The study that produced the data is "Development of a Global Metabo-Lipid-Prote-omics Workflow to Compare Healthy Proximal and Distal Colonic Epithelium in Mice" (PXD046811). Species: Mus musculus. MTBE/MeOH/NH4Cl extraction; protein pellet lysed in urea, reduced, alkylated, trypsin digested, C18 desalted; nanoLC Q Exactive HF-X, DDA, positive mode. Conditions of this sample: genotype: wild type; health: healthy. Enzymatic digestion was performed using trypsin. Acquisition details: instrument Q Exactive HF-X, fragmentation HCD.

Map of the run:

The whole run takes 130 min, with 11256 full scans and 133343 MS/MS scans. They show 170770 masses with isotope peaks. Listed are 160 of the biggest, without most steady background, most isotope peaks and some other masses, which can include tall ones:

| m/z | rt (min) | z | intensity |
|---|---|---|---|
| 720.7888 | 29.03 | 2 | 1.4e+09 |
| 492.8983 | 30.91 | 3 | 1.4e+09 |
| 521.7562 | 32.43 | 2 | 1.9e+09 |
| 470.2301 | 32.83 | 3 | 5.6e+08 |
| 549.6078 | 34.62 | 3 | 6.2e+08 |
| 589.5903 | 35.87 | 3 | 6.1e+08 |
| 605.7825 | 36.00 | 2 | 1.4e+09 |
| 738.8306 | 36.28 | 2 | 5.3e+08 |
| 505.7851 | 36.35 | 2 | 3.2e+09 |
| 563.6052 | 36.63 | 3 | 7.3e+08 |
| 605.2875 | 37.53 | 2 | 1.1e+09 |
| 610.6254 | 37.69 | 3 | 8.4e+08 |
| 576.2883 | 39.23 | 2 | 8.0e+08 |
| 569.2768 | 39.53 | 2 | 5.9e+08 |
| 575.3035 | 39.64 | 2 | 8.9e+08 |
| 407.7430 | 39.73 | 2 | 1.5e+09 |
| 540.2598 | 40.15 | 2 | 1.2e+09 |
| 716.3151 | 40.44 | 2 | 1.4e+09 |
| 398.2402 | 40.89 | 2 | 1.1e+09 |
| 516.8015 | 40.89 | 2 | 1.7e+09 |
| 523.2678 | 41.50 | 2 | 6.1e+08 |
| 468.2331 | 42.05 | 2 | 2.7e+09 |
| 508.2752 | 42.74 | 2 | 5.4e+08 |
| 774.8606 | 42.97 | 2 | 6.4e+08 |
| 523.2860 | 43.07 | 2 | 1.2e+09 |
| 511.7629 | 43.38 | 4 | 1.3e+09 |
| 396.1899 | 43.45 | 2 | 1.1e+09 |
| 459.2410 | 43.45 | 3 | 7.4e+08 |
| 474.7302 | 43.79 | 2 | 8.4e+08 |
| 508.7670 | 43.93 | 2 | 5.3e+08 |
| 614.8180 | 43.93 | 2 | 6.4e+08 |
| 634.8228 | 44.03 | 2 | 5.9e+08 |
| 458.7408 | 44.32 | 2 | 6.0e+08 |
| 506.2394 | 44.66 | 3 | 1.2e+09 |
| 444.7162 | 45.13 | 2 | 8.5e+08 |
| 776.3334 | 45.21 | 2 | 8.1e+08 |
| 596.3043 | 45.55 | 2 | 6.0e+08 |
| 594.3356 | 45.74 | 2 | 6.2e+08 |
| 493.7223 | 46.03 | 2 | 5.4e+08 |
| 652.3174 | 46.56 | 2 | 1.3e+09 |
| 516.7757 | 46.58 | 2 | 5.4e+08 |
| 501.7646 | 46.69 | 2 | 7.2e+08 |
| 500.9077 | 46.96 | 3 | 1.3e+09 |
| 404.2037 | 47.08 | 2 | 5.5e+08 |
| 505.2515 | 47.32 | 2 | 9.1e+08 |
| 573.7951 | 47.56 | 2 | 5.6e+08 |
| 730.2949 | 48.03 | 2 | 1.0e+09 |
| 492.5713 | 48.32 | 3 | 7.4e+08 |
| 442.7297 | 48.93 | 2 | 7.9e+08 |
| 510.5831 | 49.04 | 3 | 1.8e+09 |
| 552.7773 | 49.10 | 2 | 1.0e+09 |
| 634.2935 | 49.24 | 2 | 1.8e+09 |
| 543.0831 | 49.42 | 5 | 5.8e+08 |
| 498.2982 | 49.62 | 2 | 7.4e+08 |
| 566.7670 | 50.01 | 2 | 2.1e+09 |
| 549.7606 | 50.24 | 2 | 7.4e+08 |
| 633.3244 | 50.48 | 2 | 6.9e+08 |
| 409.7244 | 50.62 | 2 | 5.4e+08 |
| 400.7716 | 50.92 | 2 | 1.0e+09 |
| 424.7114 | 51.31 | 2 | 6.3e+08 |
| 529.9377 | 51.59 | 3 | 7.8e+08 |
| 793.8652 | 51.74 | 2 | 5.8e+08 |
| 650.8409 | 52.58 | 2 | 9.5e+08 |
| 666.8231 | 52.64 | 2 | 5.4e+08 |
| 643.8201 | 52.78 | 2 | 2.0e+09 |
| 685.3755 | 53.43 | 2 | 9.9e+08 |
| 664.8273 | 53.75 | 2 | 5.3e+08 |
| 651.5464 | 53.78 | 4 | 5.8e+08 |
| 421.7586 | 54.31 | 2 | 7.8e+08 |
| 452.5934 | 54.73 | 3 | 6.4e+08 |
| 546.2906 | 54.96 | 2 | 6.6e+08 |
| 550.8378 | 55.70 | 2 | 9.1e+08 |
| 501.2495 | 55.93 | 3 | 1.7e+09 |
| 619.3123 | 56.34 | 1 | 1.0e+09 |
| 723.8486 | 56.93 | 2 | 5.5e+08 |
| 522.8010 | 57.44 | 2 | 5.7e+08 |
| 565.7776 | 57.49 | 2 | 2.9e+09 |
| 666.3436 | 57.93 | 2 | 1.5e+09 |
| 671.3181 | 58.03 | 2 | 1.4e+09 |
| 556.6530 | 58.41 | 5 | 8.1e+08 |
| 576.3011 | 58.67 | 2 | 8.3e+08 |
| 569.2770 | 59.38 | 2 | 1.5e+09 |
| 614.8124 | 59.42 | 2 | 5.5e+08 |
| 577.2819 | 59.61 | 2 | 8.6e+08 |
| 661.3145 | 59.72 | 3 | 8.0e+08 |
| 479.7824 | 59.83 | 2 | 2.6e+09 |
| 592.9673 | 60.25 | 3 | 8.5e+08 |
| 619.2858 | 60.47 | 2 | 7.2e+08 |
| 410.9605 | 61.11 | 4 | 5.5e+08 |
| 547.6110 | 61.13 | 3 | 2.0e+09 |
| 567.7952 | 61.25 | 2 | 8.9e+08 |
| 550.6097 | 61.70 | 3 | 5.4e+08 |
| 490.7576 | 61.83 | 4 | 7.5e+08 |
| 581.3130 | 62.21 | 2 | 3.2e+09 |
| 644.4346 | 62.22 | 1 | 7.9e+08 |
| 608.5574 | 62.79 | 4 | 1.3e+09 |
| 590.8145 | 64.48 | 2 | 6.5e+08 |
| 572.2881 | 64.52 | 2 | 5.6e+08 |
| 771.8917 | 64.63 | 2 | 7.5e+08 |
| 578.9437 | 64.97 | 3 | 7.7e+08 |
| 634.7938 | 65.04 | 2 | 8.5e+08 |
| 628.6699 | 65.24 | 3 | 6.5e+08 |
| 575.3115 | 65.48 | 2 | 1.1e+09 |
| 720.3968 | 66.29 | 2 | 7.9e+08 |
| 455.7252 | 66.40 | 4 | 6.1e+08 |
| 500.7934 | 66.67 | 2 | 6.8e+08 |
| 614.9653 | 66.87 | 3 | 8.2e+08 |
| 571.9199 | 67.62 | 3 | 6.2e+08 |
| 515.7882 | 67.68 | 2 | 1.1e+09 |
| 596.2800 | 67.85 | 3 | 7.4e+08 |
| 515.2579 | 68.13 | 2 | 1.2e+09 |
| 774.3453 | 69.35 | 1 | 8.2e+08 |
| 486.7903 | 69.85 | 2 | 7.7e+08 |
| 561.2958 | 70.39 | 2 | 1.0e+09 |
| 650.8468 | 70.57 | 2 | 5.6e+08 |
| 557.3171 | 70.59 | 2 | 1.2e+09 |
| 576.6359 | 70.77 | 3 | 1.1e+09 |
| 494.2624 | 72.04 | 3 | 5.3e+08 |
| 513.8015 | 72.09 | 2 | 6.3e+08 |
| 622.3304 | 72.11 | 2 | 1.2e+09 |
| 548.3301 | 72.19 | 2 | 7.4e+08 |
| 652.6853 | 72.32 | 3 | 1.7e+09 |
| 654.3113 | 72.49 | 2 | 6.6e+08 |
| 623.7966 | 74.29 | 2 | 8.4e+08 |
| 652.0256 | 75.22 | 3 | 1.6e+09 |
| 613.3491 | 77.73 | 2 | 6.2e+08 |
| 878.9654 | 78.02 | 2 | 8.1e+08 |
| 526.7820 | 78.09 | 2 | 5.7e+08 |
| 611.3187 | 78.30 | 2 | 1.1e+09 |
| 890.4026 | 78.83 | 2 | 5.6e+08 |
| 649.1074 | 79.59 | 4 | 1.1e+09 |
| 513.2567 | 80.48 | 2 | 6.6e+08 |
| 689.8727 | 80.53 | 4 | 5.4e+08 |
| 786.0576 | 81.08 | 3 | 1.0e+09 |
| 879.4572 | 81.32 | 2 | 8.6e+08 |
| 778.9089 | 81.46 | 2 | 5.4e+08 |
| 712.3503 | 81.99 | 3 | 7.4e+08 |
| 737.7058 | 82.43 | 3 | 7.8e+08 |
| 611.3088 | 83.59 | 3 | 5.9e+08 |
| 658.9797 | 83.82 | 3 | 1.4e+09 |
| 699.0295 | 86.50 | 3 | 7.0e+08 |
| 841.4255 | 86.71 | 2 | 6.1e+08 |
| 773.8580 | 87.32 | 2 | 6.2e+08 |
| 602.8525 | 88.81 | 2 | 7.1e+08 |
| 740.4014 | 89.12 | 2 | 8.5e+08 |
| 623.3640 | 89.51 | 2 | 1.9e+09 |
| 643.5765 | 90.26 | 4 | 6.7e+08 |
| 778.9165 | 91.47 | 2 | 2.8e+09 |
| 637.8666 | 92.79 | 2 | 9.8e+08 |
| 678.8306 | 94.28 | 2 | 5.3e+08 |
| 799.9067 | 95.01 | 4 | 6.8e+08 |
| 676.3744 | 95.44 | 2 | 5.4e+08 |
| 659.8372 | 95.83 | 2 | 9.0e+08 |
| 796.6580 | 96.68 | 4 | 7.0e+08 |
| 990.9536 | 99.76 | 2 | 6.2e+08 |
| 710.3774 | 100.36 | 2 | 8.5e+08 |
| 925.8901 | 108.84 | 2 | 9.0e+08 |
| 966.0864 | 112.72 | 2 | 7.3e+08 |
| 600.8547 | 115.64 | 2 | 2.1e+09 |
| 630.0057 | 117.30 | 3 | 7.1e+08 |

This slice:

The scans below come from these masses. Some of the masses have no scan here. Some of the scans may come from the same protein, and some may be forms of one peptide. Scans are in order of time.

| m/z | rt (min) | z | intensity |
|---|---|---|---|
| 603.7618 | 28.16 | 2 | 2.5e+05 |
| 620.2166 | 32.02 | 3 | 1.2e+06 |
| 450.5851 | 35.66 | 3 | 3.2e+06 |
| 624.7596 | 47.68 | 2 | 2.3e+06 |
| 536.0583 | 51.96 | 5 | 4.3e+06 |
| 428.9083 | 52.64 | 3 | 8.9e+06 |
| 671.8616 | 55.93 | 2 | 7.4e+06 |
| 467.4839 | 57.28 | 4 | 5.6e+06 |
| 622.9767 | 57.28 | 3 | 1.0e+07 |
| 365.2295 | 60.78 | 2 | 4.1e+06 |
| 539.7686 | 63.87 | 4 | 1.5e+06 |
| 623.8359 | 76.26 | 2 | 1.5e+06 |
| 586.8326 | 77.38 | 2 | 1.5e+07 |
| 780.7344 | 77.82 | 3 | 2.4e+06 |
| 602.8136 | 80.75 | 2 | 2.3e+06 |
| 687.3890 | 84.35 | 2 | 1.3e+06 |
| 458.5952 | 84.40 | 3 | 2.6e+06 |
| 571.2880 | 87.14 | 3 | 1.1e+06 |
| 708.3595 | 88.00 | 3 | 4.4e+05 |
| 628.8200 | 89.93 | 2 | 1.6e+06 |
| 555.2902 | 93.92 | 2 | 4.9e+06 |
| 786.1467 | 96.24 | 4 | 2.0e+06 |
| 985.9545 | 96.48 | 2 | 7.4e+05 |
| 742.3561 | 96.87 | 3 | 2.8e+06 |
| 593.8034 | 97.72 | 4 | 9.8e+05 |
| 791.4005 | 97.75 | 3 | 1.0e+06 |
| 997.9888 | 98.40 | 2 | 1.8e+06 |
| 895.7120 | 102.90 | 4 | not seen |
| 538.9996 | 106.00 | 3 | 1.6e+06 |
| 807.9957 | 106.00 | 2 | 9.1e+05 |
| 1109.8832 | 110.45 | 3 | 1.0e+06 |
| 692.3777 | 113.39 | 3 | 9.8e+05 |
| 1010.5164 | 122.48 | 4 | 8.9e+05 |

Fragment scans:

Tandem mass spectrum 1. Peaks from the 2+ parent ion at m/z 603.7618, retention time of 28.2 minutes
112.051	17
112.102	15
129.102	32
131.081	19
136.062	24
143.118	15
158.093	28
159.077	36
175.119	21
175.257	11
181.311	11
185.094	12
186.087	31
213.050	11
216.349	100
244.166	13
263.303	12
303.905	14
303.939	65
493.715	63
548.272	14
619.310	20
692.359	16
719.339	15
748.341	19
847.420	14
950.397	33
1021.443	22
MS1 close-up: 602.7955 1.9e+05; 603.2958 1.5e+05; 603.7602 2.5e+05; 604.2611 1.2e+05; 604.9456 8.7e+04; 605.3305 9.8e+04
Peak assignments: 950.397 (y8), 186.087 (b2), 158.093 (a2), 1021.443 (y9), 175.119 (y1), 748.341 (y6)
Leading candidate: NAASDAEMNQR 0.99

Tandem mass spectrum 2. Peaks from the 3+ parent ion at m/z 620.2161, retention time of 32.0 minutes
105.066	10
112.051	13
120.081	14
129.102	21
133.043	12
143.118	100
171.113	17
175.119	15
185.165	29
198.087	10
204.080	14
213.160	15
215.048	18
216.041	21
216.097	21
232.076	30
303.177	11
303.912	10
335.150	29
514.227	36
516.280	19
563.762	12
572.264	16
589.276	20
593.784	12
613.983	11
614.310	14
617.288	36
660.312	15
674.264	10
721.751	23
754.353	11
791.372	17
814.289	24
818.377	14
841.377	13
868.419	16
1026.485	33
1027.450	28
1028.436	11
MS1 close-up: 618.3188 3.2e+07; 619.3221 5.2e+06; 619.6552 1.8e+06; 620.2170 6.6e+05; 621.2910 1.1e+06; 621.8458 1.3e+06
Peak assignments: 232.076 (b2), 335.150 (y2), 814.289 (y13^2), 721.751 (y11^2), 175.119 (y1), 120.081 (immonium F), 204.080 (a2), 133.043 (immonium C(cam)), 674.264 (y5)
Leading candidate: AC[+57.0215]GQGFC[+57.0215]DEC[+57.0215]SHDC[+57.0215]R 0.90

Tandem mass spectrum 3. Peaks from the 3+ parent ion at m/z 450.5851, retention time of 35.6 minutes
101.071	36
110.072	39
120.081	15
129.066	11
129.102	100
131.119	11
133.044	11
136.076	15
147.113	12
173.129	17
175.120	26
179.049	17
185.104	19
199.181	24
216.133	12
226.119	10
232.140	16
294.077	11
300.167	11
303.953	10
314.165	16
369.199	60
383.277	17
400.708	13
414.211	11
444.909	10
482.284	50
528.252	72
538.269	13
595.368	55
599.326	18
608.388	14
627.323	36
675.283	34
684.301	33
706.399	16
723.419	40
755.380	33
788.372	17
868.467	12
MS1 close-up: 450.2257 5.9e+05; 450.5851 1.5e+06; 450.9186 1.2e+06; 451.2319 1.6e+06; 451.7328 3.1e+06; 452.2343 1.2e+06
Peak assignments: 528.252 (b4), 369.199 (y3), 595.368 (y5), 482.284 (y4), 110.072 (immonium H), 627.323 (b5), 101.071 (immonium Q), 755.380 (b6), 175.120 (y1), 185.104 (y3^2), 599.326 (a5), 706.399 (y6-17), 232.140 (y2), 314.165 (b5^2), 868.467 (b7), 414.211 (b3), 444.909 (precursor-17^3)
Leading candidate: RQENVQLLHGR 0.99

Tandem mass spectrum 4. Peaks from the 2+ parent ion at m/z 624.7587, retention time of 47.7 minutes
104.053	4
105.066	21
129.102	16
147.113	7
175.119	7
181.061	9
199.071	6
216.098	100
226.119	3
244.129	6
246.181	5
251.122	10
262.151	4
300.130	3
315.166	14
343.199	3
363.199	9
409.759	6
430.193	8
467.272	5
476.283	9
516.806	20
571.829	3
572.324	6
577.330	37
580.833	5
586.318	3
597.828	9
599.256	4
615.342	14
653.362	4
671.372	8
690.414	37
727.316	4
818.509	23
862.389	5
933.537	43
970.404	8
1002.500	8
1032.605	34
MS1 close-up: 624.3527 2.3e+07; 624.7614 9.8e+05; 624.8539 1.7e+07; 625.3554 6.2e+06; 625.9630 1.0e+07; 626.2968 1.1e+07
Peak assignments: 251.122 (a2), 970.404 (y7), 175.119 (y1), 599.256 (y4), 104.053 (immonium M), 727.316 (y5), 300.130 (y4^2)
Leading candidate: MFDQQTC[+57.0215]YR 0.90
Further peaks fit a co-eluting peptide: SQVDKLTLTSR (2+), giving 216.098 (b2), 262.151 (y2), 315.166 (b3), 363.199 (y3), 430.193 (b4), 476.283 (y4), 577.330 (y5), 671.372 (b6), 690.414 (y6), 818.509 (y7), 933.537 (y8), 1032.605 (y9)

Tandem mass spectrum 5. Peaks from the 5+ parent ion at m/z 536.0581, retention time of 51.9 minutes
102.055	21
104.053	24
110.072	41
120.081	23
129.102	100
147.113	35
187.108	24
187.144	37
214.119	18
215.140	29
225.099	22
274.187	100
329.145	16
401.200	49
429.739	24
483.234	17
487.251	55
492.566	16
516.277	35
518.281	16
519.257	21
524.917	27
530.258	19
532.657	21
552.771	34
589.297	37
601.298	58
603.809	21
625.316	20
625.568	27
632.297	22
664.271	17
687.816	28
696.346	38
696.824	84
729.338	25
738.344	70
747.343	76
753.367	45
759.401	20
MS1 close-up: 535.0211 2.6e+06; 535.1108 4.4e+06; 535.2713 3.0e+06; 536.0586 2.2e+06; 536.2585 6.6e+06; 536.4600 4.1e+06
Peak assignments: 129.102 (y1-18), 738.344 (b12^2), 601.298 (y12^2), 487.251 (y10^2), 401.200 (y12^3), 110.072 (immonium H), 516.277 (y6), 147.113 (y1), 552.771 (y11^2), 524.917 (b13^3), 729.338 (b12-18^2), 104.053 (immonium M), 429.739 (y9^2), 120.081 (immonium F), 225.099 (b2), 532.657 (precursor-17^5), 102.055 (immonium E), 759.401 (y8), 664.271 (b5), 492.566 (b12^3)
Leading candidate: HSYFEKPKVDDEPMDVDKGPGSAK 0.90

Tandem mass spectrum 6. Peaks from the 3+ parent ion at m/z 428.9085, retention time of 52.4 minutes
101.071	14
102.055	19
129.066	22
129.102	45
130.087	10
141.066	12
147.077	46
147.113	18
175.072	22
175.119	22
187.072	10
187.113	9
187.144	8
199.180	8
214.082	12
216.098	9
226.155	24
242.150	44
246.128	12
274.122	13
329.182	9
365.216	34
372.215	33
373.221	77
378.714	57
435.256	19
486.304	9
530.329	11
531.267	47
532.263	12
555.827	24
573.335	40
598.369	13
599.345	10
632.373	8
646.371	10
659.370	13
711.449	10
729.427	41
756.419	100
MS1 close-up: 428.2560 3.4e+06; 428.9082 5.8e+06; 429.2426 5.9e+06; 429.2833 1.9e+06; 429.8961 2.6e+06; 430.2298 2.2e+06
Peak assignments: 756.419 (y6), 378.714 (y6^2), 531.267 (y4), 147.077 (a2), 242.150 (GAL internal), 555.827 (y10^2), 175.072 (b2), 175.119 (y1), 435.256 (y7^2), 101.071 (immonium Q), 659.370 (y5), 214.082 (b3-18), 599.345 (y11^2), 329.182 (SGAL internal), 216.098 (SGA internal)
Leading candidate: SSGALLPKPQMR 0.99

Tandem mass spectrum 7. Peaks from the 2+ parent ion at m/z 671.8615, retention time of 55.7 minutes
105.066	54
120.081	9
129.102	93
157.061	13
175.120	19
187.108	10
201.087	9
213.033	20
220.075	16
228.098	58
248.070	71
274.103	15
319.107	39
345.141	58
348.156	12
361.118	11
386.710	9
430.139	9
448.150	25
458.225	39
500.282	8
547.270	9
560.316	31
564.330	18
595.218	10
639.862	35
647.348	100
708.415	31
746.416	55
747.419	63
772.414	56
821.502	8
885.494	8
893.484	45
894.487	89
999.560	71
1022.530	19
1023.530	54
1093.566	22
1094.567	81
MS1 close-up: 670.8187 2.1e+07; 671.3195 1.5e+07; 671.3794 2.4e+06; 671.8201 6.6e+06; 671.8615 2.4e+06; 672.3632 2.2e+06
Peak assignments: 345.141 (b4), 772.414 (y6), 458.225 (b5), 639.862 (precursor-64^2), 708.415 (y6-64), 175.120 (y1), 274.103 (b3), 386.710 (y6^2), 547.270 (y4), 885.494 (y7), 821.502 (y7-64)
Leading candidate: [+42.0106]-SSGALLPKPQM[+15.9949]R 0.99
Further peaks fit a co-eluting peptide: SC[+57.0215]AEFVSGSQLR (2+), giving 248.070 (b2), 319.107 (b3), 448.150 (b4), 560.316 (y5), 595.218 (b5), 647.348 (y6), 746.416 (y7), 893.484 (y8), 1022.530 (y9), 1093.566 (y10)

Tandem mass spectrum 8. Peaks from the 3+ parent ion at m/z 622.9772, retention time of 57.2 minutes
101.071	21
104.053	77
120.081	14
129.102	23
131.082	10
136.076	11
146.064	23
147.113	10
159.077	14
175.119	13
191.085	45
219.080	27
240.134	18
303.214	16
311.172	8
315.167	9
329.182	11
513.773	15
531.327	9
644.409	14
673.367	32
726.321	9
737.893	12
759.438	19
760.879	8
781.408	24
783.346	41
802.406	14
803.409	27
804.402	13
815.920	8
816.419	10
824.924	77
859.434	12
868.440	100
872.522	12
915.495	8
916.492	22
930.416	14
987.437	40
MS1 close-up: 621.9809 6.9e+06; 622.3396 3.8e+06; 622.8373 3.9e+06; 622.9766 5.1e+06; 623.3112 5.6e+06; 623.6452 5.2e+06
Peak assignments: 868.440 (y15^2), 104.053 (immonium M), 824.924 (y14^2), 191.085 (a2), 673.367 (y11^2), 219.080 (b2), 781.408 (y13^2), 129.102 (y1-18), 759.438 (y6), 303.214 (y2), 644.409 (y5), 737.893 (y12^2), 872.522 (y7), 859.434 (y15-18^2), 147.113 (y1), 816.419 (y14-18^2 iso1), 531.327 (y4), 815.920 (y14-18^2)
Leading candidate: MSSSEEESKIDLLDRK 0.99

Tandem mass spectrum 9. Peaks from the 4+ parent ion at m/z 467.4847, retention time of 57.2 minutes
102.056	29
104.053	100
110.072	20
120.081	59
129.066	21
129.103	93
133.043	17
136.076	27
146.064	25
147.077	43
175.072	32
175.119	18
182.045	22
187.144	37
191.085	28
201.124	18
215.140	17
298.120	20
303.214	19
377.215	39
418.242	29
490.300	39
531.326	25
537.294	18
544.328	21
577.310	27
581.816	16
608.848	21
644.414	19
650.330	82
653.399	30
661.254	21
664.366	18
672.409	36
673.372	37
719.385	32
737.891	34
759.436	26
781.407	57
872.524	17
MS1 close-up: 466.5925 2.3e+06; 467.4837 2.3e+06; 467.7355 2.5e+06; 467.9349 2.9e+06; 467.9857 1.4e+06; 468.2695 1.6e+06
The same neutral mass as scan 8, in a different charge state and at about the same time. Recurring here: that scan's y2, y4, y5, y6, y7, y11^2, y12^2 and y13^2.
Peak assignments: 104.053 (immonium M), 129.103 (y1-18), 781.407 (y13^2), 673.372 (y11^2), 737.891 (y12^2), 418.242 (y3), 102.056 (immonium E), 191.085 (a2), 759.436 (y6), 531.326 (y4), 544.328 (y9^2), 608.848 (y10^2), 303.214 (y2), 644.414 (y5), 664.366 (y11-18^2), 872.524 (y7)
Leading candidate: MSSSEEESKIDLLDRK 0.99
Further peaks fit a co-eluting peptide: VTKPGGLVC[+57.0215]LTTR (3+), giving 175.119 (y1), 201.124 (b2), 377.215 (y3), 490.300 (y4), 650.330 (y5), 653.399 (b7)

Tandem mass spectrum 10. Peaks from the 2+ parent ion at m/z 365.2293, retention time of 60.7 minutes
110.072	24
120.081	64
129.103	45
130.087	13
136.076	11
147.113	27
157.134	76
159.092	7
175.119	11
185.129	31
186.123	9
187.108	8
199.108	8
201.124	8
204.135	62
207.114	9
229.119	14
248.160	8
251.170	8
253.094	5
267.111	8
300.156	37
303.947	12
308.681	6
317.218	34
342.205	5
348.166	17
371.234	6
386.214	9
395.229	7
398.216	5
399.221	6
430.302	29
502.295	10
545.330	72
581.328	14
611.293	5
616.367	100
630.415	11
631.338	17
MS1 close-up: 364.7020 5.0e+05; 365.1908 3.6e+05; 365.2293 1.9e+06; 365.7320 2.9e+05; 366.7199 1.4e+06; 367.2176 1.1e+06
Peak assignments: 616.367 (y6), 157.134 (a2), 545.330 (y5), 204.135 (y2), 129.103 (y1-18), 300.156 (b3), 317.218 (y3), 185.129 (b2), 430.302 (y4), 147.113 (y1), 229.119 (DL internal), 130.087 (y1-17), 186.123 (y2-18), 201.124 (DL-28 internal), 187.108 (y2-17), 395.229 (b4-18), 399.221 (DLLG internal), 342.205 (DLL internal)
Leading candidate: LADLLGK 0.95

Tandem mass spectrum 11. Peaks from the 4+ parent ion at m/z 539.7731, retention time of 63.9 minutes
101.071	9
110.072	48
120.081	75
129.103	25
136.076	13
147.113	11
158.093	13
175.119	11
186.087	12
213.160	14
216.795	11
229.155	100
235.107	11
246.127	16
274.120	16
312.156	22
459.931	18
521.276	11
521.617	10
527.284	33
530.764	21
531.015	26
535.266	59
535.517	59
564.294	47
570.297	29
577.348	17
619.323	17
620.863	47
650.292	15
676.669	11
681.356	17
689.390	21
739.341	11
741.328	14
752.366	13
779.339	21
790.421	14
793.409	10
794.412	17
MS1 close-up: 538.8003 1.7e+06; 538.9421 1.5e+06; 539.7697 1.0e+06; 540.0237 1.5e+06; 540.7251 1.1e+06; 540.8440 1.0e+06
Peak assignments: 120.081 (immonium F), 535.517 (precursor-17^4), 535.266 (precursor-18^4), 110.072 (immonium H), 620.863 (y11^2), 527.284 (y14^3), 570.297 (y15^3), 779.339 (b14-18^2), 689.390 (y12^2), 459.931 (y12^3), 619.323 (y16^3), 577.348 (y10^2), 790.421 (y14^2), 136.076 (immonium Y), 158.093 (a2), 186.087 (b2), 175.119 (y1), 676.669 (y18^3), 101.071 (a1)
Leading candidate: QGDFESDHSGYVRPLPVPR 0.90

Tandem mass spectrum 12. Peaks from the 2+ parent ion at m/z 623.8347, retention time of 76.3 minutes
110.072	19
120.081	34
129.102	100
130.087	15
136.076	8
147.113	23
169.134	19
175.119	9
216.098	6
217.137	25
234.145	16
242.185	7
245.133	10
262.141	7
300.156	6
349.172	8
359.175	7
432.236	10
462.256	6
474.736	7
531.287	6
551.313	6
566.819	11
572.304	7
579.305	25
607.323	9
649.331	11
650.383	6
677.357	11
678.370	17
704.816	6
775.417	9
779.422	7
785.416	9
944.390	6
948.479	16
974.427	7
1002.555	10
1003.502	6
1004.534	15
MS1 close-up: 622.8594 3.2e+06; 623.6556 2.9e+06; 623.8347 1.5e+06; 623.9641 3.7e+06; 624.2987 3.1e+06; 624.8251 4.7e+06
Peak assignments: 129.102 (y1-18), 217.137 (a2), 147.113 (y1), 130.087 (y1-17), 1002.555 (y8), 245.133 (b2), 775.417 (y6), 359.175 (b3)
Leading candidate: LMNIQQQLMK 0.90

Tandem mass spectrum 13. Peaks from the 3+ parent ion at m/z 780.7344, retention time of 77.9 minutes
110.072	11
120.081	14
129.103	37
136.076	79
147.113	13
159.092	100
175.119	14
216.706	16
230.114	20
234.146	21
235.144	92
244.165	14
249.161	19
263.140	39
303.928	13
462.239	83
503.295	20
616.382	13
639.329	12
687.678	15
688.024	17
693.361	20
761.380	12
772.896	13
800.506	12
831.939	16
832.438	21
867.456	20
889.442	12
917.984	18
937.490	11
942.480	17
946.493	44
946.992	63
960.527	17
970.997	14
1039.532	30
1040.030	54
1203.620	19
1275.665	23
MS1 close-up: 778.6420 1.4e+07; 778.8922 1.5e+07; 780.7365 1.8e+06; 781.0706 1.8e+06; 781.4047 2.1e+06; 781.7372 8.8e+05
Peak assignments: 159.092 (immonium W), 235.144 (a2), 462.239 (y4), 136.076 (immonium Y), 946.992 (y18^2 iso1), 1040.030 (y19^2 iso1), 946.493 (y18^2), 263.140 (b2), 129.103 (y1-18), 1039.532 (y19^2), 1275.665 (y11), 832.438 (y15^2 iso1), 234.146 (y2), 867.456 (y16^2), 230.114 (GTA internal), 693.361 (y19^3), 917.984 (y17^2), 942.480 (y8), 831.939 (y15^2), 120.081 (immonium F), 772.896 (y14-17^2), 147.113 (y1), 110.072 (immonium H), 937.490 (y18-18^2)
Leading candidate: VYWGTATTGKPHVAYFVPMSK 0.99
Further peaks fit a co-eluting peptide: GDSVDQC[+57.0215]ALIQSIR (2+), giving 175.119 (y1), 503.295 (y4), 616.382 (y5), 800.506 (y7), 960.527 (y8), 1203.620 (y10)

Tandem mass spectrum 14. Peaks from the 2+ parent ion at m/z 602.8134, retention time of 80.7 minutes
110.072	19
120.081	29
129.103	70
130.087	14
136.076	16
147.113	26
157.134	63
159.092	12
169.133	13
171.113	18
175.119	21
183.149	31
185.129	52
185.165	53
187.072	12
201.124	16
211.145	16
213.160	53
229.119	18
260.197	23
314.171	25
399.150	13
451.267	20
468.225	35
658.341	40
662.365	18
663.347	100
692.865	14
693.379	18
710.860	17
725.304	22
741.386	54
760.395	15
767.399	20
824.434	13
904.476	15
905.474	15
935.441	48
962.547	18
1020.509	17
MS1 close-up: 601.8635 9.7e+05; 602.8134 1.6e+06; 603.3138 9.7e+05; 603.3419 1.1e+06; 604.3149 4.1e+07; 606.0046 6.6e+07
Peak assignments: 935.441 (y7), 468.225 (y7^2), 120.081 (immonium F), 725.304 (y5), 175.119 (y1), 171.113 (b2)
Leading candidate: GLVPIEC[+57.0215]FNR 0.65

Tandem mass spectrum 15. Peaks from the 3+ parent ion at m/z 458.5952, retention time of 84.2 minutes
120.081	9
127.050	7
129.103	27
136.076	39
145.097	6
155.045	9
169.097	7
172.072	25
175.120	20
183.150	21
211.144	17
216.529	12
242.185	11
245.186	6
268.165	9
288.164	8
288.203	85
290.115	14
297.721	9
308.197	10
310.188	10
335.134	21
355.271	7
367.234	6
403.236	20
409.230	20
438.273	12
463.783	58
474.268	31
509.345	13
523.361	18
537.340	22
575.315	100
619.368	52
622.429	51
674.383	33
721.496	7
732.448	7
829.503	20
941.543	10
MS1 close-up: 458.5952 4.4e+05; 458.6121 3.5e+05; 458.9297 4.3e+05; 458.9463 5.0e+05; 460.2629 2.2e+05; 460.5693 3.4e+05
Peak assignments: 463.783 (y8^2), 619.368 (y5), 136.076 (immonium Y), 172.072 (b2), 335.134 (b3), 409.230 (y3), 829.503 (y7), 175.120 (y1), 310.188 (y5^2), 308.197 (LPP internal), 155.045 (b2-17), 732.448 (y6)
Leading candidate: GNYLPPLPLPHR 0.99

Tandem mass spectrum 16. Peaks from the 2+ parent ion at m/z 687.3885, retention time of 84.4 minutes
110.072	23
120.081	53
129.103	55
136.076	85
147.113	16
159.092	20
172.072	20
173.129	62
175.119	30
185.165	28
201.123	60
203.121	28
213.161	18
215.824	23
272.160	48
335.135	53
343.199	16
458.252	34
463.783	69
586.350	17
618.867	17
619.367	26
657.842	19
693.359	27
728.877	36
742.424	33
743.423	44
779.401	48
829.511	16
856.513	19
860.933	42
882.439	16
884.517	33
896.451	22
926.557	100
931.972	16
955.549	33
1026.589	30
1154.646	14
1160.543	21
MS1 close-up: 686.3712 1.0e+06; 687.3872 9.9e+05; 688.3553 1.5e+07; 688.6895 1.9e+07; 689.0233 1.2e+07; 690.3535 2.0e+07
The same neutral mass as scan 15, in a different charge state and at about the same time. Shared peaks include scan 15's b2, b3, y1, y5, y7 and y8^2.
Peak assignments: 926.557 (y8), 136.076 (immonium Y), 463.783 (y8^2), 335.135 (b3), 175.119 (y1), 619.367 (y5), 110.072 (immonium H), 172.072 (b2), 829.511 (y7)
Leading candidate: GNYLPPLPLPHR 0.99
Further peaks fit a co-eluting peptide: SLAAYTAAC[+57.0215]QAAGAAVKPWR (3+), giving 201.123 (b2), 272.160 (b3), 343.199 (b4), 458.252 (y3), 586.350 (y4), 955.549 (y9), 1026.589 (y10), 1154.646 (y11)

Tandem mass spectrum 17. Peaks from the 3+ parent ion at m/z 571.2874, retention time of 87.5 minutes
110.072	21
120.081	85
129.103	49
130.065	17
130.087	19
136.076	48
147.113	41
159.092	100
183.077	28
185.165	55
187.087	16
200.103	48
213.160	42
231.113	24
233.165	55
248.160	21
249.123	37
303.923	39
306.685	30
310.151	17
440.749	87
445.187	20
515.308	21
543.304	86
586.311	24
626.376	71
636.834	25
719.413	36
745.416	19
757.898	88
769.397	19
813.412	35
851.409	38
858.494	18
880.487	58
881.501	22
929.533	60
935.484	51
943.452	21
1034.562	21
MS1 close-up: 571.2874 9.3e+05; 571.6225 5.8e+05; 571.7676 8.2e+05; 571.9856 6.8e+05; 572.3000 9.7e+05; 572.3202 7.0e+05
Peak assignments: 159.092 (immonium W), 543.304 (b4), 120.081 (immonium F), 129.103 (y1-18), 147.113 (y1), 943.452 (y8), 515.308 (a4), 130.087 (y1-17), 769.397 (b6)
Leading candidate: RISWPENSFDFVSK 0.60

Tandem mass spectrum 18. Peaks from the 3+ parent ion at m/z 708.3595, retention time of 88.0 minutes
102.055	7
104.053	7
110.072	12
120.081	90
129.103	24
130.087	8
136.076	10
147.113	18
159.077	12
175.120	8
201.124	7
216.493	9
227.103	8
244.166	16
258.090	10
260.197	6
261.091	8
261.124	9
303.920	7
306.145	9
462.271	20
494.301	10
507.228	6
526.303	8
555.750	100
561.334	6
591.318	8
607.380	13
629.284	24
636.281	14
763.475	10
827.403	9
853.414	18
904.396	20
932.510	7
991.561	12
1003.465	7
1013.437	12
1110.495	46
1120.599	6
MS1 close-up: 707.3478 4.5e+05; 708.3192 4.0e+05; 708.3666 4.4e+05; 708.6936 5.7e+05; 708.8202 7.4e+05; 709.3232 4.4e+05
Peak assignments: 120.081 (immonium F), 129.103 (y1-18), 904.396 (b8), 147.113 (y1), 636.281 (b5), 607.380 (y5), 991.561 (y9), 494.301 (y4), 763.475 (y7), 130.087 (y1-17), 102.055 (immonium E), 1003.465 (b9), 1120.599 (y10), 260.197 (y2)
Leading candidate: KAFC[+57.0215]EPGNVENNGVLSFIK 0.99
Further peaks fit a co-eluting peptide: SAFPC[+57.0215]FDEPAFK (2+), giving 159.077 (b2), 306.145 (b3), 462.271 (y4), 591.318 (y5), 853.414 (y7), 1013.437 (y8), 1110.495 (y9)

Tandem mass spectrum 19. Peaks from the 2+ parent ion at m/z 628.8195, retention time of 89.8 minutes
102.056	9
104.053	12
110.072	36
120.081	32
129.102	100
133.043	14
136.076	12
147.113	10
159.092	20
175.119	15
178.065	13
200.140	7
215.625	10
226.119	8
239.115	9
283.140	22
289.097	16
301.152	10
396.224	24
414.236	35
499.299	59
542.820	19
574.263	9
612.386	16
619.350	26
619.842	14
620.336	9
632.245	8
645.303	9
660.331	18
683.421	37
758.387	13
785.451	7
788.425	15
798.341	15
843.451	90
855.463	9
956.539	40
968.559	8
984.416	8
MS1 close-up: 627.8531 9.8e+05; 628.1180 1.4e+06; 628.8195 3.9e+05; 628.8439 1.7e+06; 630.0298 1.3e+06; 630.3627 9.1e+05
Peak assignments: 129.102 (y1-18), 120.081 (immonium F), 289.097 (b2), 133.043 (a1), 136.076 (immonium Y), 147.113 (y1), 855.463 (y7), 968.559 (y8), 200.140 (y2-18)
Leading candidate: C[+57.0215]QIDVLYFAK 0.90
Further peaks fit a co-eluting peptide: RYSDFEWLKNELER (3+), giving 175.119 (y1), 660.331 (y5), 788.425 (y6), 798.341 (b6), 984.416 (b7)

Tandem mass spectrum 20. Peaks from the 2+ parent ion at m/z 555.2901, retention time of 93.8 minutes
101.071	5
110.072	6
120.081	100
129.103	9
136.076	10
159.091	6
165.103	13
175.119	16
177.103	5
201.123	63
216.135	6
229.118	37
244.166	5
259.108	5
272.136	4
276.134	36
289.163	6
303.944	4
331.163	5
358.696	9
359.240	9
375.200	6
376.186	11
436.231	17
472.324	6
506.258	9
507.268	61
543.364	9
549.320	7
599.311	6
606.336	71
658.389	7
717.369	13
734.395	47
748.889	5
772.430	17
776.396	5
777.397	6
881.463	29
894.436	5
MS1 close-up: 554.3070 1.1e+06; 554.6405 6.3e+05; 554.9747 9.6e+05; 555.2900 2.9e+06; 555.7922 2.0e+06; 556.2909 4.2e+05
Peak assignments: 120.081 (immonium F), 606.336 (y5), 201.123 (a2), 507.268 (y4), 734.395 (y6), 229.118 (b2), 276.134 (FQ internal), 881.463 (y7), 436.231 (y3), 175.119 (y1), 717.369 (y6-17), 376.186 (b3), 375.200 (FQV internal), 289.163 (y2), 101.071 (immonium Q), 272.136 (y2-17)
Leading candidate: DLFQVAFNR 0.99
Further peaks fit a co-eluting peptide: YKDAANLLNDALAIR (3+), giving 359.240 (y3), 472.324 (y4), 543.364 (y5), 658.389 (y6), 772.430 (y7), 776.396 (b7)

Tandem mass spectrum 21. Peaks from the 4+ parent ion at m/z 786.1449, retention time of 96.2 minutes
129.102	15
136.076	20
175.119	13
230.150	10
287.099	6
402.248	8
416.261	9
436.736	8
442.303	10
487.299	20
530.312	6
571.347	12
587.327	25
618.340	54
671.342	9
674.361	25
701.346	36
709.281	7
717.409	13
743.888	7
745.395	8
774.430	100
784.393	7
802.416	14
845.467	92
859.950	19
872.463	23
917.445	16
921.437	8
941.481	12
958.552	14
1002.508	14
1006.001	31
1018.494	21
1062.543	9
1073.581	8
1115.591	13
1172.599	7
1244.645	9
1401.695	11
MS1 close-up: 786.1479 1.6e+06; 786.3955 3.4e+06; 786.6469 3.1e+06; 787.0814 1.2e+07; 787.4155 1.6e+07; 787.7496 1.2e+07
Peak assignments: 1006.001 (b17^2), 587.327 (y7), 674.361 (y8), 1018.494 (y11), 136.076 (immonium Y), 859.950 (b15^2), 917.445 (y10), 802.416 (y9), 175.119 (y1), 941.481 (b16^2), 1062.543 (b18^2), 745.395 (b12^2), 402.248 (y4), 921.437 (b7), 530.312 (y6)
Leading candidate: C[+39.9949]LREEIHKDLLVTGAYEITDQSGGAGGLR 0.35

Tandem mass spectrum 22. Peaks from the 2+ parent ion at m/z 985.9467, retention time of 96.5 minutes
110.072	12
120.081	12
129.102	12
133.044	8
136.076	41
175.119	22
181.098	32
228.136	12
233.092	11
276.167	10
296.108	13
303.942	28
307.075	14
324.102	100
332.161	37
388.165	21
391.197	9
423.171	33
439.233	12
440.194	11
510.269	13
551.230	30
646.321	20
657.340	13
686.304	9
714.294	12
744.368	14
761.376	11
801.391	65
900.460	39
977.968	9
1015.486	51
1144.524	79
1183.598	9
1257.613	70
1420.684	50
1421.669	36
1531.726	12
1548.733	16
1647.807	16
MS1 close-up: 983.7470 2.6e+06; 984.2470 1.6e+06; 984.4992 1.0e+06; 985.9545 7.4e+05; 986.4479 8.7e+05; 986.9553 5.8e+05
Peak assignments: 324.102 (b2), 1144.524 (y10), 1257.613 (y11), 801.391 (y7), 1015.486 (y9), 1420.684 (y12), 136.076 (immonium Y), 900.460 (y8), 423.171 (b3), 551.230 (b4), 175.119 (y1), 388.165 (C[+57.0215]VQ internal), 1548.733 (y13), 1647.807 (y14), 744.368 (y6), 510.269 (y4), 657.340 (y5), 296.108 (a2), 228.136 (VQ internal), 714.294 (b5), 439.233 (y3), 120.081 (immonium F), 276.167 (y2), 391.197 (VQY internal), 133.044 (immonium C(cam))
Leading candidate: YC[+57.0215]VQYLEDVGSFAYTR 0.90

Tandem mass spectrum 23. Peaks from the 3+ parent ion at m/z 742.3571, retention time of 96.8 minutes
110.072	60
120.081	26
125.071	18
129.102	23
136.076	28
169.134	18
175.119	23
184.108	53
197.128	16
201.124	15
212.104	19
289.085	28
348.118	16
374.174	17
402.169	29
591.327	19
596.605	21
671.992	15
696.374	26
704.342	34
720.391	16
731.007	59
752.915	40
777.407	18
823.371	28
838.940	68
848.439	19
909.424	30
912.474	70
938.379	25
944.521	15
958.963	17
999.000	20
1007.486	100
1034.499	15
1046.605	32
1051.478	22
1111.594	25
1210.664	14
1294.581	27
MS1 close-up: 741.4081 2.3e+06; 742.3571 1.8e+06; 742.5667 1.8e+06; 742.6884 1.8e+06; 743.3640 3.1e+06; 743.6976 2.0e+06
Peak assignments: 1007.486 (y17^2), 110.072 (immonium H), 184.108 (a2), 704.342 (y18^3), 909.424 (y15^2), 823.371 (y7), 1294.581 (y11), 120.081 (immonium F), 175.119 (y1), 1051.478 (y9), 212.104 (b2), 958.963 (y16^2), 720.391 (PVLC[+57.0215]LH internal), 671.992 (y17^3)
Leading candidate: NPPVLC[+57.0215]LHGWLDNANSFDR 0.90

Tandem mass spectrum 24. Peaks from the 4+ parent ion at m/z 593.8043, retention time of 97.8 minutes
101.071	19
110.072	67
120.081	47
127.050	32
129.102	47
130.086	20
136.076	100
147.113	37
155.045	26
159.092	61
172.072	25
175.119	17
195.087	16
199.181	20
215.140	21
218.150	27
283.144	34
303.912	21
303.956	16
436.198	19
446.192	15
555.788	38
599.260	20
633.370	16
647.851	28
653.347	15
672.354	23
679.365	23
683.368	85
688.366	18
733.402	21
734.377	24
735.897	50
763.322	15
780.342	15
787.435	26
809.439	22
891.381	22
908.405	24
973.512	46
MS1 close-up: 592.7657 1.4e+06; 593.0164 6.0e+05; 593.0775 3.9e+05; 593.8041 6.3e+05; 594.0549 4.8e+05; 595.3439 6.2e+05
Peak assignments: 683.368 (y12^2), 110.072 (immonium H), 159.092 (immonium W), 129.102 (y1-18), 973.512 (y8), 555.788 (y9^2), 147.113 (y1), 647.851 (y11^2), 218.150 (y2), 787.435 (y7), 155.045 (b2-17), 172.072 (b2), 734.377 (y19^3), 908.405 (b8), 672.354 (y18^3), 891.381 (b8-17), 130.086 (y1-17), 101.071 (immonium Q), 688.366 (y6), 195.087 (GH internal), 763.322 (b7-17), 653.347 (y17^3), 780.342 (b7), 446.192 (b8-17^2)
Leading candidate: GNWGHLDQVAALHWVQDNIAK 0.99

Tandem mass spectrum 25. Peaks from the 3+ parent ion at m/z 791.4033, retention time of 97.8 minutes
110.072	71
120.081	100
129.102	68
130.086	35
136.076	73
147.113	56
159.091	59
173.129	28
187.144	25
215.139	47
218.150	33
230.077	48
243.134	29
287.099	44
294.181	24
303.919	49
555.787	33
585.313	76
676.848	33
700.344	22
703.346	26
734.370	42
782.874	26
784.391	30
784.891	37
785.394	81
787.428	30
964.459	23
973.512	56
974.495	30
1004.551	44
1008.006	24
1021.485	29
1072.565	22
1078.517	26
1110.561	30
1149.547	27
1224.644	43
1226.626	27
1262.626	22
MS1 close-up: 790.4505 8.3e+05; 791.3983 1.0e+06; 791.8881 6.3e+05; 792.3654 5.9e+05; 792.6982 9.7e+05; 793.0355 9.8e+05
The same neutral mass as scan 24, at another charge and at about the same time. Recurring here: that scan's y1, y2, y7, y8 and y9^2.
Peak assignments: 785.394 (precursor-18^3), 110.072 (immonium H), 129.102 (y1-18), 159.091 (immonium W), 973.512 (y8), 147.113 (y1), 230.077 (DN internal), 784.891 (b14-18^2 iso1), 130.086 (y1-17), 218.150 (y2), 555.787 (y9^2), 1110.561 (y9), 787.428 (y7), 784.391 (b14-18^2), 1021.485 (b18^2), 1149.547 (b11), 1078.517 (b10), 964.459 (b17^2), 1262.626 (b12), 700.344 (b13^2)
Leading candidate: GNWGHLDQVAALHWVQDNIAK 0.90

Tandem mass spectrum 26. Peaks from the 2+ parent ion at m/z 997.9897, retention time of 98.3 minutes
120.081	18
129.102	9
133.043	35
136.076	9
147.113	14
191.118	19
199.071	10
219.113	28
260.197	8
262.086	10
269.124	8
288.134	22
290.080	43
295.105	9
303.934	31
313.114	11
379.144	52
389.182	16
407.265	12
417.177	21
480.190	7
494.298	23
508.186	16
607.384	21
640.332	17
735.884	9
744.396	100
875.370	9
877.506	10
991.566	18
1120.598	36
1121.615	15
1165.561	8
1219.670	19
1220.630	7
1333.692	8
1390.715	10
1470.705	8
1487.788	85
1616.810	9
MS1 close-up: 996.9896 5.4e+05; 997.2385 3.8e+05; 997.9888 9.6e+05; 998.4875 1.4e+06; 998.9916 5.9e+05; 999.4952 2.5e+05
Relative to scan 18, this peptide measures about 128.09 Da lighter. The peaks in common include that scan's y1, y2, y4, y5, y9 and y10. Shifted by that mass: that scan's b5 to 508.186 (b4 here), b9 to 875.370 (b8 here).
Peak assignments: 744.396 (y14^2), 1487.788 (y14), 379.144 (b3), 290.080 (C[+57.0215]E internal), 1120.598 (y10), 133.043 (immonium C(cam)), 219.113 (b2), 494.298 (y4), 607.384 (y5), 1219.670 (y11), 191.118 (a2), 991.566 (y9), 120.081 (immonium F), 508.186 (b4), 147.113 (y1), 407.265 (y3), 262.086 (C[+57.0215]E-28 internal), 877.506 (y8), 129.102 (y1-18), 1616.810 (y15), 875.370 (b8), 735.884 (y14-17^2), 260.197 (y2), 269.124 (PGN internal), 480.190 (a4)
Leading candidate: AFC[+57.0215]EPGNVENNGVLSFIK 0.99

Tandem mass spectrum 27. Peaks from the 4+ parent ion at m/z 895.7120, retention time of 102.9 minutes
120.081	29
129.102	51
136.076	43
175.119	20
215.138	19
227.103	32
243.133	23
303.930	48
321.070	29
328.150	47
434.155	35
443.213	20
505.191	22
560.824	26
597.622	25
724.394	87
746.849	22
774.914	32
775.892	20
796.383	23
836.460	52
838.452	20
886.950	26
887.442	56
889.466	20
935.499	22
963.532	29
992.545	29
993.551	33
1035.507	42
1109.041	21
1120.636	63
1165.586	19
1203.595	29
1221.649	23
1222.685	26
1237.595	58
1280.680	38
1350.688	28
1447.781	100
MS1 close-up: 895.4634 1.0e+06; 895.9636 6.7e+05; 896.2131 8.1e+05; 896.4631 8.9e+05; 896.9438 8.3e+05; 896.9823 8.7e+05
Peak assignments: 1447.781 (y13), 724.394 (y13^2), 1120.636 (y10), 129.102 (y1-18), 328.150 (TPE internal), 434.155 (b3), 774.914 (y14^2), 321.070 (b2), 120.081 (immonium F), 560.824 (y10^2), 796.383 (b15^2), 746.849 (b14^2), 505.191 (b4)
Leading candidate: C[+57.0215]C[+57.0215]LASASAVKFPEAVQAAGLTPETPAEILALEHK 0.60

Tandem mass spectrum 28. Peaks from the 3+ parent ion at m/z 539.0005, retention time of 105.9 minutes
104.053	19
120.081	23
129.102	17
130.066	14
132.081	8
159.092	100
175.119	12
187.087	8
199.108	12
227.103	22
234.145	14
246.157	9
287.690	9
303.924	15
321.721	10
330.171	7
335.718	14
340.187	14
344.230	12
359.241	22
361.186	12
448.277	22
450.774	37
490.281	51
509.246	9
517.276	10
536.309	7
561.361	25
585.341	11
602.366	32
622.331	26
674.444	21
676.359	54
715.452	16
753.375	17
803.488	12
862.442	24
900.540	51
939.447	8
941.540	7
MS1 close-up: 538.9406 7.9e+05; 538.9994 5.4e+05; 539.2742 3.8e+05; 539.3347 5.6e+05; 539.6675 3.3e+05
Peak assignments: 900.540 (y8), 450.774 (y8^2), 602.366 (b5), 561.361 (y5), 120.081 (immonium F), 448.277 (y4), 674.444 (y6), 129.102 (y1-18), 715.452 (b6), 234.145 (y2), 340.187 (LPE internal), 803.488 (y7), 361.186 (VNF internal), 585.341 (b5-17), 941.540 (b8)
Leading candidate: LKVNFLPEIITLSK 0.99

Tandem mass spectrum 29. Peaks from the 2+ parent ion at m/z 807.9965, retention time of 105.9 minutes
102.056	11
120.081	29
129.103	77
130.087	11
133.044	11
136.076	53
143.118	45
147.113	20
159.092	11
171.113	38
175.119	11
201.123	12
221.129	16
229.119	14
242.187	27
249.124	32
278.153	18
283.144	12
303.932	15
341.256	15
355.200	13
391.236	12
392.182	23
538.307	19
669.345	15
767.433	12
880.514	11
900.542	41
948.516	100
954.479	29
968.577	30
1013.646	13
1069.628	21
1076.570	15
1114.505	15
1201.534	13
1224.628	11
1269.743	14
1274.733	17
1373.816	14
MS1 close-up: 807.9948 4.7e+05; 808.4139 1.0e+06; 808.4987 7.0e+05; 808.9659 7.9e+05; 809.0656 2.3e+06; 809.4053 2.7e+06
Peak assignments: 129.103 (y1-18), 900.542 (y8), 120.081 (immonium F), 242.187 (b2), 147.113 (y1), 1274.733 (y11), 341.256 (b3), 1373.816 (y12), 102.056 (immonium E), 130.087 (y1-17)
Leading candidate: LKVNFLPEIITLSK 0.90

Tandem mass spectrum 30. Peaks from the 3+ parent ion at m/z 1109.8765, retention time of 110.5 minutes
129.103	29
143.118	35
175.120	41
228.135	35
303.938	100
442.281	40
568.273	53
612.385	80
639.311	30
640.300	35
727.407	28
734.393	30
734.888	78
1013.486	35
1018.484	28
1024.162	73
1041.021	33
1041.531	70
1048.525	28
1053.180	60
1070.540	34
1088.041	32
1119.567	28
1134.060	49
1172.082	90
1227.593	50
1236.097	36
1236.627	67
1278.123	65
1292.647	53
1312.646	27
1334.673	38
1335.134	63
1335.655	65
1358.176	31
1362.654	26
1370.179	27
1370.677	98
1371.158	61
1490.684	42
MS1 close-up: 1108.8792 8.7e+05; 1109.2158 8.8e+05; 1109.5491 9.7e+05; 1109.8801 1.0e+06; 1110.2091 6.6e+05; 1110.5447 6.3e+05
Peak assignments: 1172.082 (y20^2), 1024.162 (y26^3), 1292.647 (y22^2), 1227.593 (y21-17^2), 175.120 (y1), 1236.097 (y21^2), 1013.486 (y17^2), 143.118 (a2), 1358.176 (y23^2)
Leading candidate: AVSPEEMLQGFLNNNSHLDKDC[+57.0215]GELILQR 0.60

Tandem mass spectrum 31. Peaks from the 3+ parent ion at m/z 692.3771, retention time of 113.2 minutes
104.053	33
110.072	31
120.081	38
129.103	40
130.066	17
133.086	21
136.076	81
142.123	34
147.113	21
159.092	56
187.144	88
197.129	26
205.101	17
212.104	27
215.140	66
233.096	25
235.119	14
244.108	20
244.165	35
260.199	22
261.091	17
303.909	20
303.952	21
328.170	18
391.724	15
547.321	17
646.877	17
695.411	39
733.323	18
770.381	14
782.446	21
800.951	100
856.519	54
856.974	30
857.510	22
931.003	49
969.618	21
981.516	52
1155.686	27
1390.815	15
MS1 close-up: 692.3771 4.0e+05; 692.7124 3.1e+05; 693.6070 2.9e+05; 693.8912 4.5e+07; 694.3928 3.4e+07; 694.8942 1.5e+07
Peak assignments: 800.951 (y13^2), 187.144 (a2), 215.140 (b2), 159.092 (immonium W), 856.519 (y7), 981.516 (y16^2), 931.003 (y15^2), 129.103 (y1-18), 695.411 (y11^2), 104.053 (immonium M), 110.072 (immonium H), 856.974 (y14-17^2), 1155.686 (y9), 212.104 (PN internal), 197.129 (b2-18), 233.096 (TM internal), 260.199 (y2), 147.113 (y1), 969.618 (y8), 328.170 (b3-18), 205.101 (TM-28 internal), 646.877 (y10^2), 261.091 (ME internal), 547.321 (y4), 235.119 (PH internal)
Leading candidate: ITMEPNPHWLPVLWTLK 0.99

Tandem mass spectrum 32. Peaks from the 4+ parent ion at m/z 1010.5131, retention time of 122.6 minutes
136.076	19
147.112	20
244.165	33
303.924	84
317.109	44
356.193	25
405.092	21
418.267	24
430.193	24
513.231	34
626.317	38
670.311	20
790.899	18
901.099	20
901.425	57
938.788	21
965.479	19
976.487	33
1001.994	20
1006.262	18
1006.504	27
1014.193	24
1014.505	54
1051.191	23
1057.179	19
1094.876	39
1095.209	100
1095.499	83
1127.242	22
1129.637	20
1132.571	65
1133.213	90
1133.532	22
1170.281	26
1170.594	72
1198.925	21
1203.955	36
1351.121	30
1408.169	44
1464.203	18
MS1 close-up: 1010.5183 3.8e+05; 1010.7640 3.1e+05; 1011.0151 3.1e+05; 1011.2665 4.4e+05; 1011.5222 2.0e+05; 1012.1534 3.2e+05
Peak assignments: 1095.209 (y29^3 iso1), 1132.571 (y30^3), 317.109 (b3), 1094.876 (y29^3), 626.317 (b6-18), 1203.955 (y32^3), 513.231 (b5-18), 976.487 (y26^3), 244.165 (y2), 1351.121 (y24^2), 1006.504 (precursor-17^4 iso1), 1170.281 (y31^3), 356.193 (LNQ internal), 1014.193 (y27^3), 430.193 (b4), 938.788 (y25^3), 901.099 (y24^3), 147.112 (y1), 1464.203 (y26^2), 1006.262 (precursor-17^4)
Leading candidate: DSNLTLLNQLLLGLQQDLHHNQDASLHSSC[+57.0215]TVQTPK 0.90

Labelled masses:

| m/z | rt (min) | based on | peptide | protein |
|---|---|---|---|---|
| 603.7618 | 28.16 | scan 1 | NAASDAEMNQR | Akap13 |
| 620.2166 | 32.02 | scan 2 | AC[+57.0215]GQGFC[+57.0215]DEC[+57.0215]SHDC[+57.0215]R | Zfyve1 |
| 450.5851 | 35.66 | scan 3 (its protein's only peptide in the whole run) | RQENVQLLHGR | Krtcap3 (or a close relative) (rests on one peptide) |
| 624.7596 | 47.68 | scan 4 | MFDQQTC[+57.0215]YR | Akap13 |
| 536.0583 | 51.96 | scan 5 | HSYFEKPKVDDEPMDVDKGPGSAK | Ik |
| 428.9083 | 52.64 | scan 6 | SSGALLPKPQMR | Cox6c |
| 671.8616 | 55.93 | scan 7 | [+42.0106]-SSGALLPKPQM[+15.9949]R | Cox6c |
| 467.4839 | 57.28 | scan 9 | MSSSEEESKIDLLDRK | Yars1 |
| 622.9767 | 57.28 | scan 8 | MSSSEEESKIDLLDRK | Yars1 |
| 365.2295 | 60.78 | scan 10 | LADLLGK | Dync1h1 |
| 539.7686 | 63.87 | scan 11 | QGDFESDHSGYVRPLPVPR | Smchd1 |
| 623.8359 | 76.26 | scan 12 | LMNIQQQLMK | Akap13 |
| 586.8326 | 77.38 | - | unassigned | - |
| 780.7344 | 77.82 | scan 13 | VYWGTATTGKPHVAYFVPMSK | Yars1 |
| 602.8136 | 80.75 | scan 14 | GLVPIEC[+57.0215]FNR (uncertain) | Smchd1, if the peptide is right |
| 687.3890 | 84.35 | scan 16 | GNYLPPLPLPHR | Mrpl17 |
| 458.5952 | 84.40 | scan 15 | GNYLPPLPLPHR | Mrpl17 |
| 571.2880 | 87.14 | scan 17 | RISWPENSFDFVSK (uncertain) | Serhl, if the peptide is right |
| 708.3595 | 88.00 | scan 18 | KAFC[+57.0215]EPGNVENNGVLSFIK | Yars1 |
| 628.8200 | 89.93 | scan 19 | C[+57.0215]QIDVLYFAK | Mocs2 |
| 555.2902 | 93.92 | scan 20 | DLFQVAFNR | Dync1h1 |
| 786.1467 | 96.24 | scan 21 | C[+39.9949]LREEIHKDLLVTGAYEITDQSGGAGGLR (only a guess) | Tmed10, if the peptide is right |
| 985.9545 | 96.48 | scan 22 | YC[+57.0215]VQYLEDVGSFAYTR | Ggps1 |
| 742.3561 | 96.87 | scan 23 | NPPVLC[+57.0215]LHGWLDNANSFDR | Serhl |
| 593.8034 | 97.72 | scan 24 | GNWGHLDQVAALHWVQDNIAK | Ces1e |
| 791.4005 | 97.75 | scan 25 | GNWGHLDQVAALHWVQDNIAK | Ces1e |
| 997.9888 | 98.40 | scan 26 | AFC[+57.0215]EPGNVENNGVLSFIK | Yars1 |
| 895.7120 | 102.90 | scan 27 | C[+57.0215]C[+57.0215]LASASAVKFPEAVQAAGLTPETPAEILALEHK (uncertain) | Thnsl2, if the peptide is right |
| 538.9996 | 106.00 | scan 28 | LKVNFLPEIITLSK | Dync1h1 |
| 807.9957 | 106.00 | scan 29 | LKVNFLPEIITLSK | Dync1h1 |
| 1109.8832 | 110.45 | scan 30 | AVSPEEMLQGFLNNNSHLDKDC[+57.0215]GELILQR (uncertain) | Serhl, if the peptide is right |
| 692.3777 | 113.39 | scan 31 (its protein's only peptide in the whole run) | ITMEPNPHWLPVLWTLK | Alkbh3 (rests on one peptide) |
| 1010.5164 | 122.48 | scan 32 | DSNLTLLNQLLLGLQQDLHHNQDASLHSSC[+57.0215]TVQTPK | Mrpl17 |

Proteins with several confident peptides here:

- Scans 1, 4 and 12: 3 peptides of A-kinase anchor protein 13 (Akap13, E9Q394). These scans cover residues 277-286, 1538-1548 and 1627-1635 of its 2776 residues.
- Scans 8, 9, 13, 18 and 26: 4 peptides of Tyrosine--tRNA ligase, cytoplasmic (Yars1, Q91WQ3). These scans cover residues 38-58, 223-238 and 247-265 of its 528 residues.
- Scans 10, 20, 28 and 29: 3 peptides of Cytoplasmic dynein 1 heavy chain 1 (Dync1h1, Q9JHU4). These scans cover residues 733-746, 1602-1608 and 3860-3868 of its 4644 residues.
- Scans 15, 16 and 32: 2 peptides of Large ribosomal subunit protein bL17m (Mrpl17, Q9D8P4). These scans cover residues 128-175 of its 176 residues.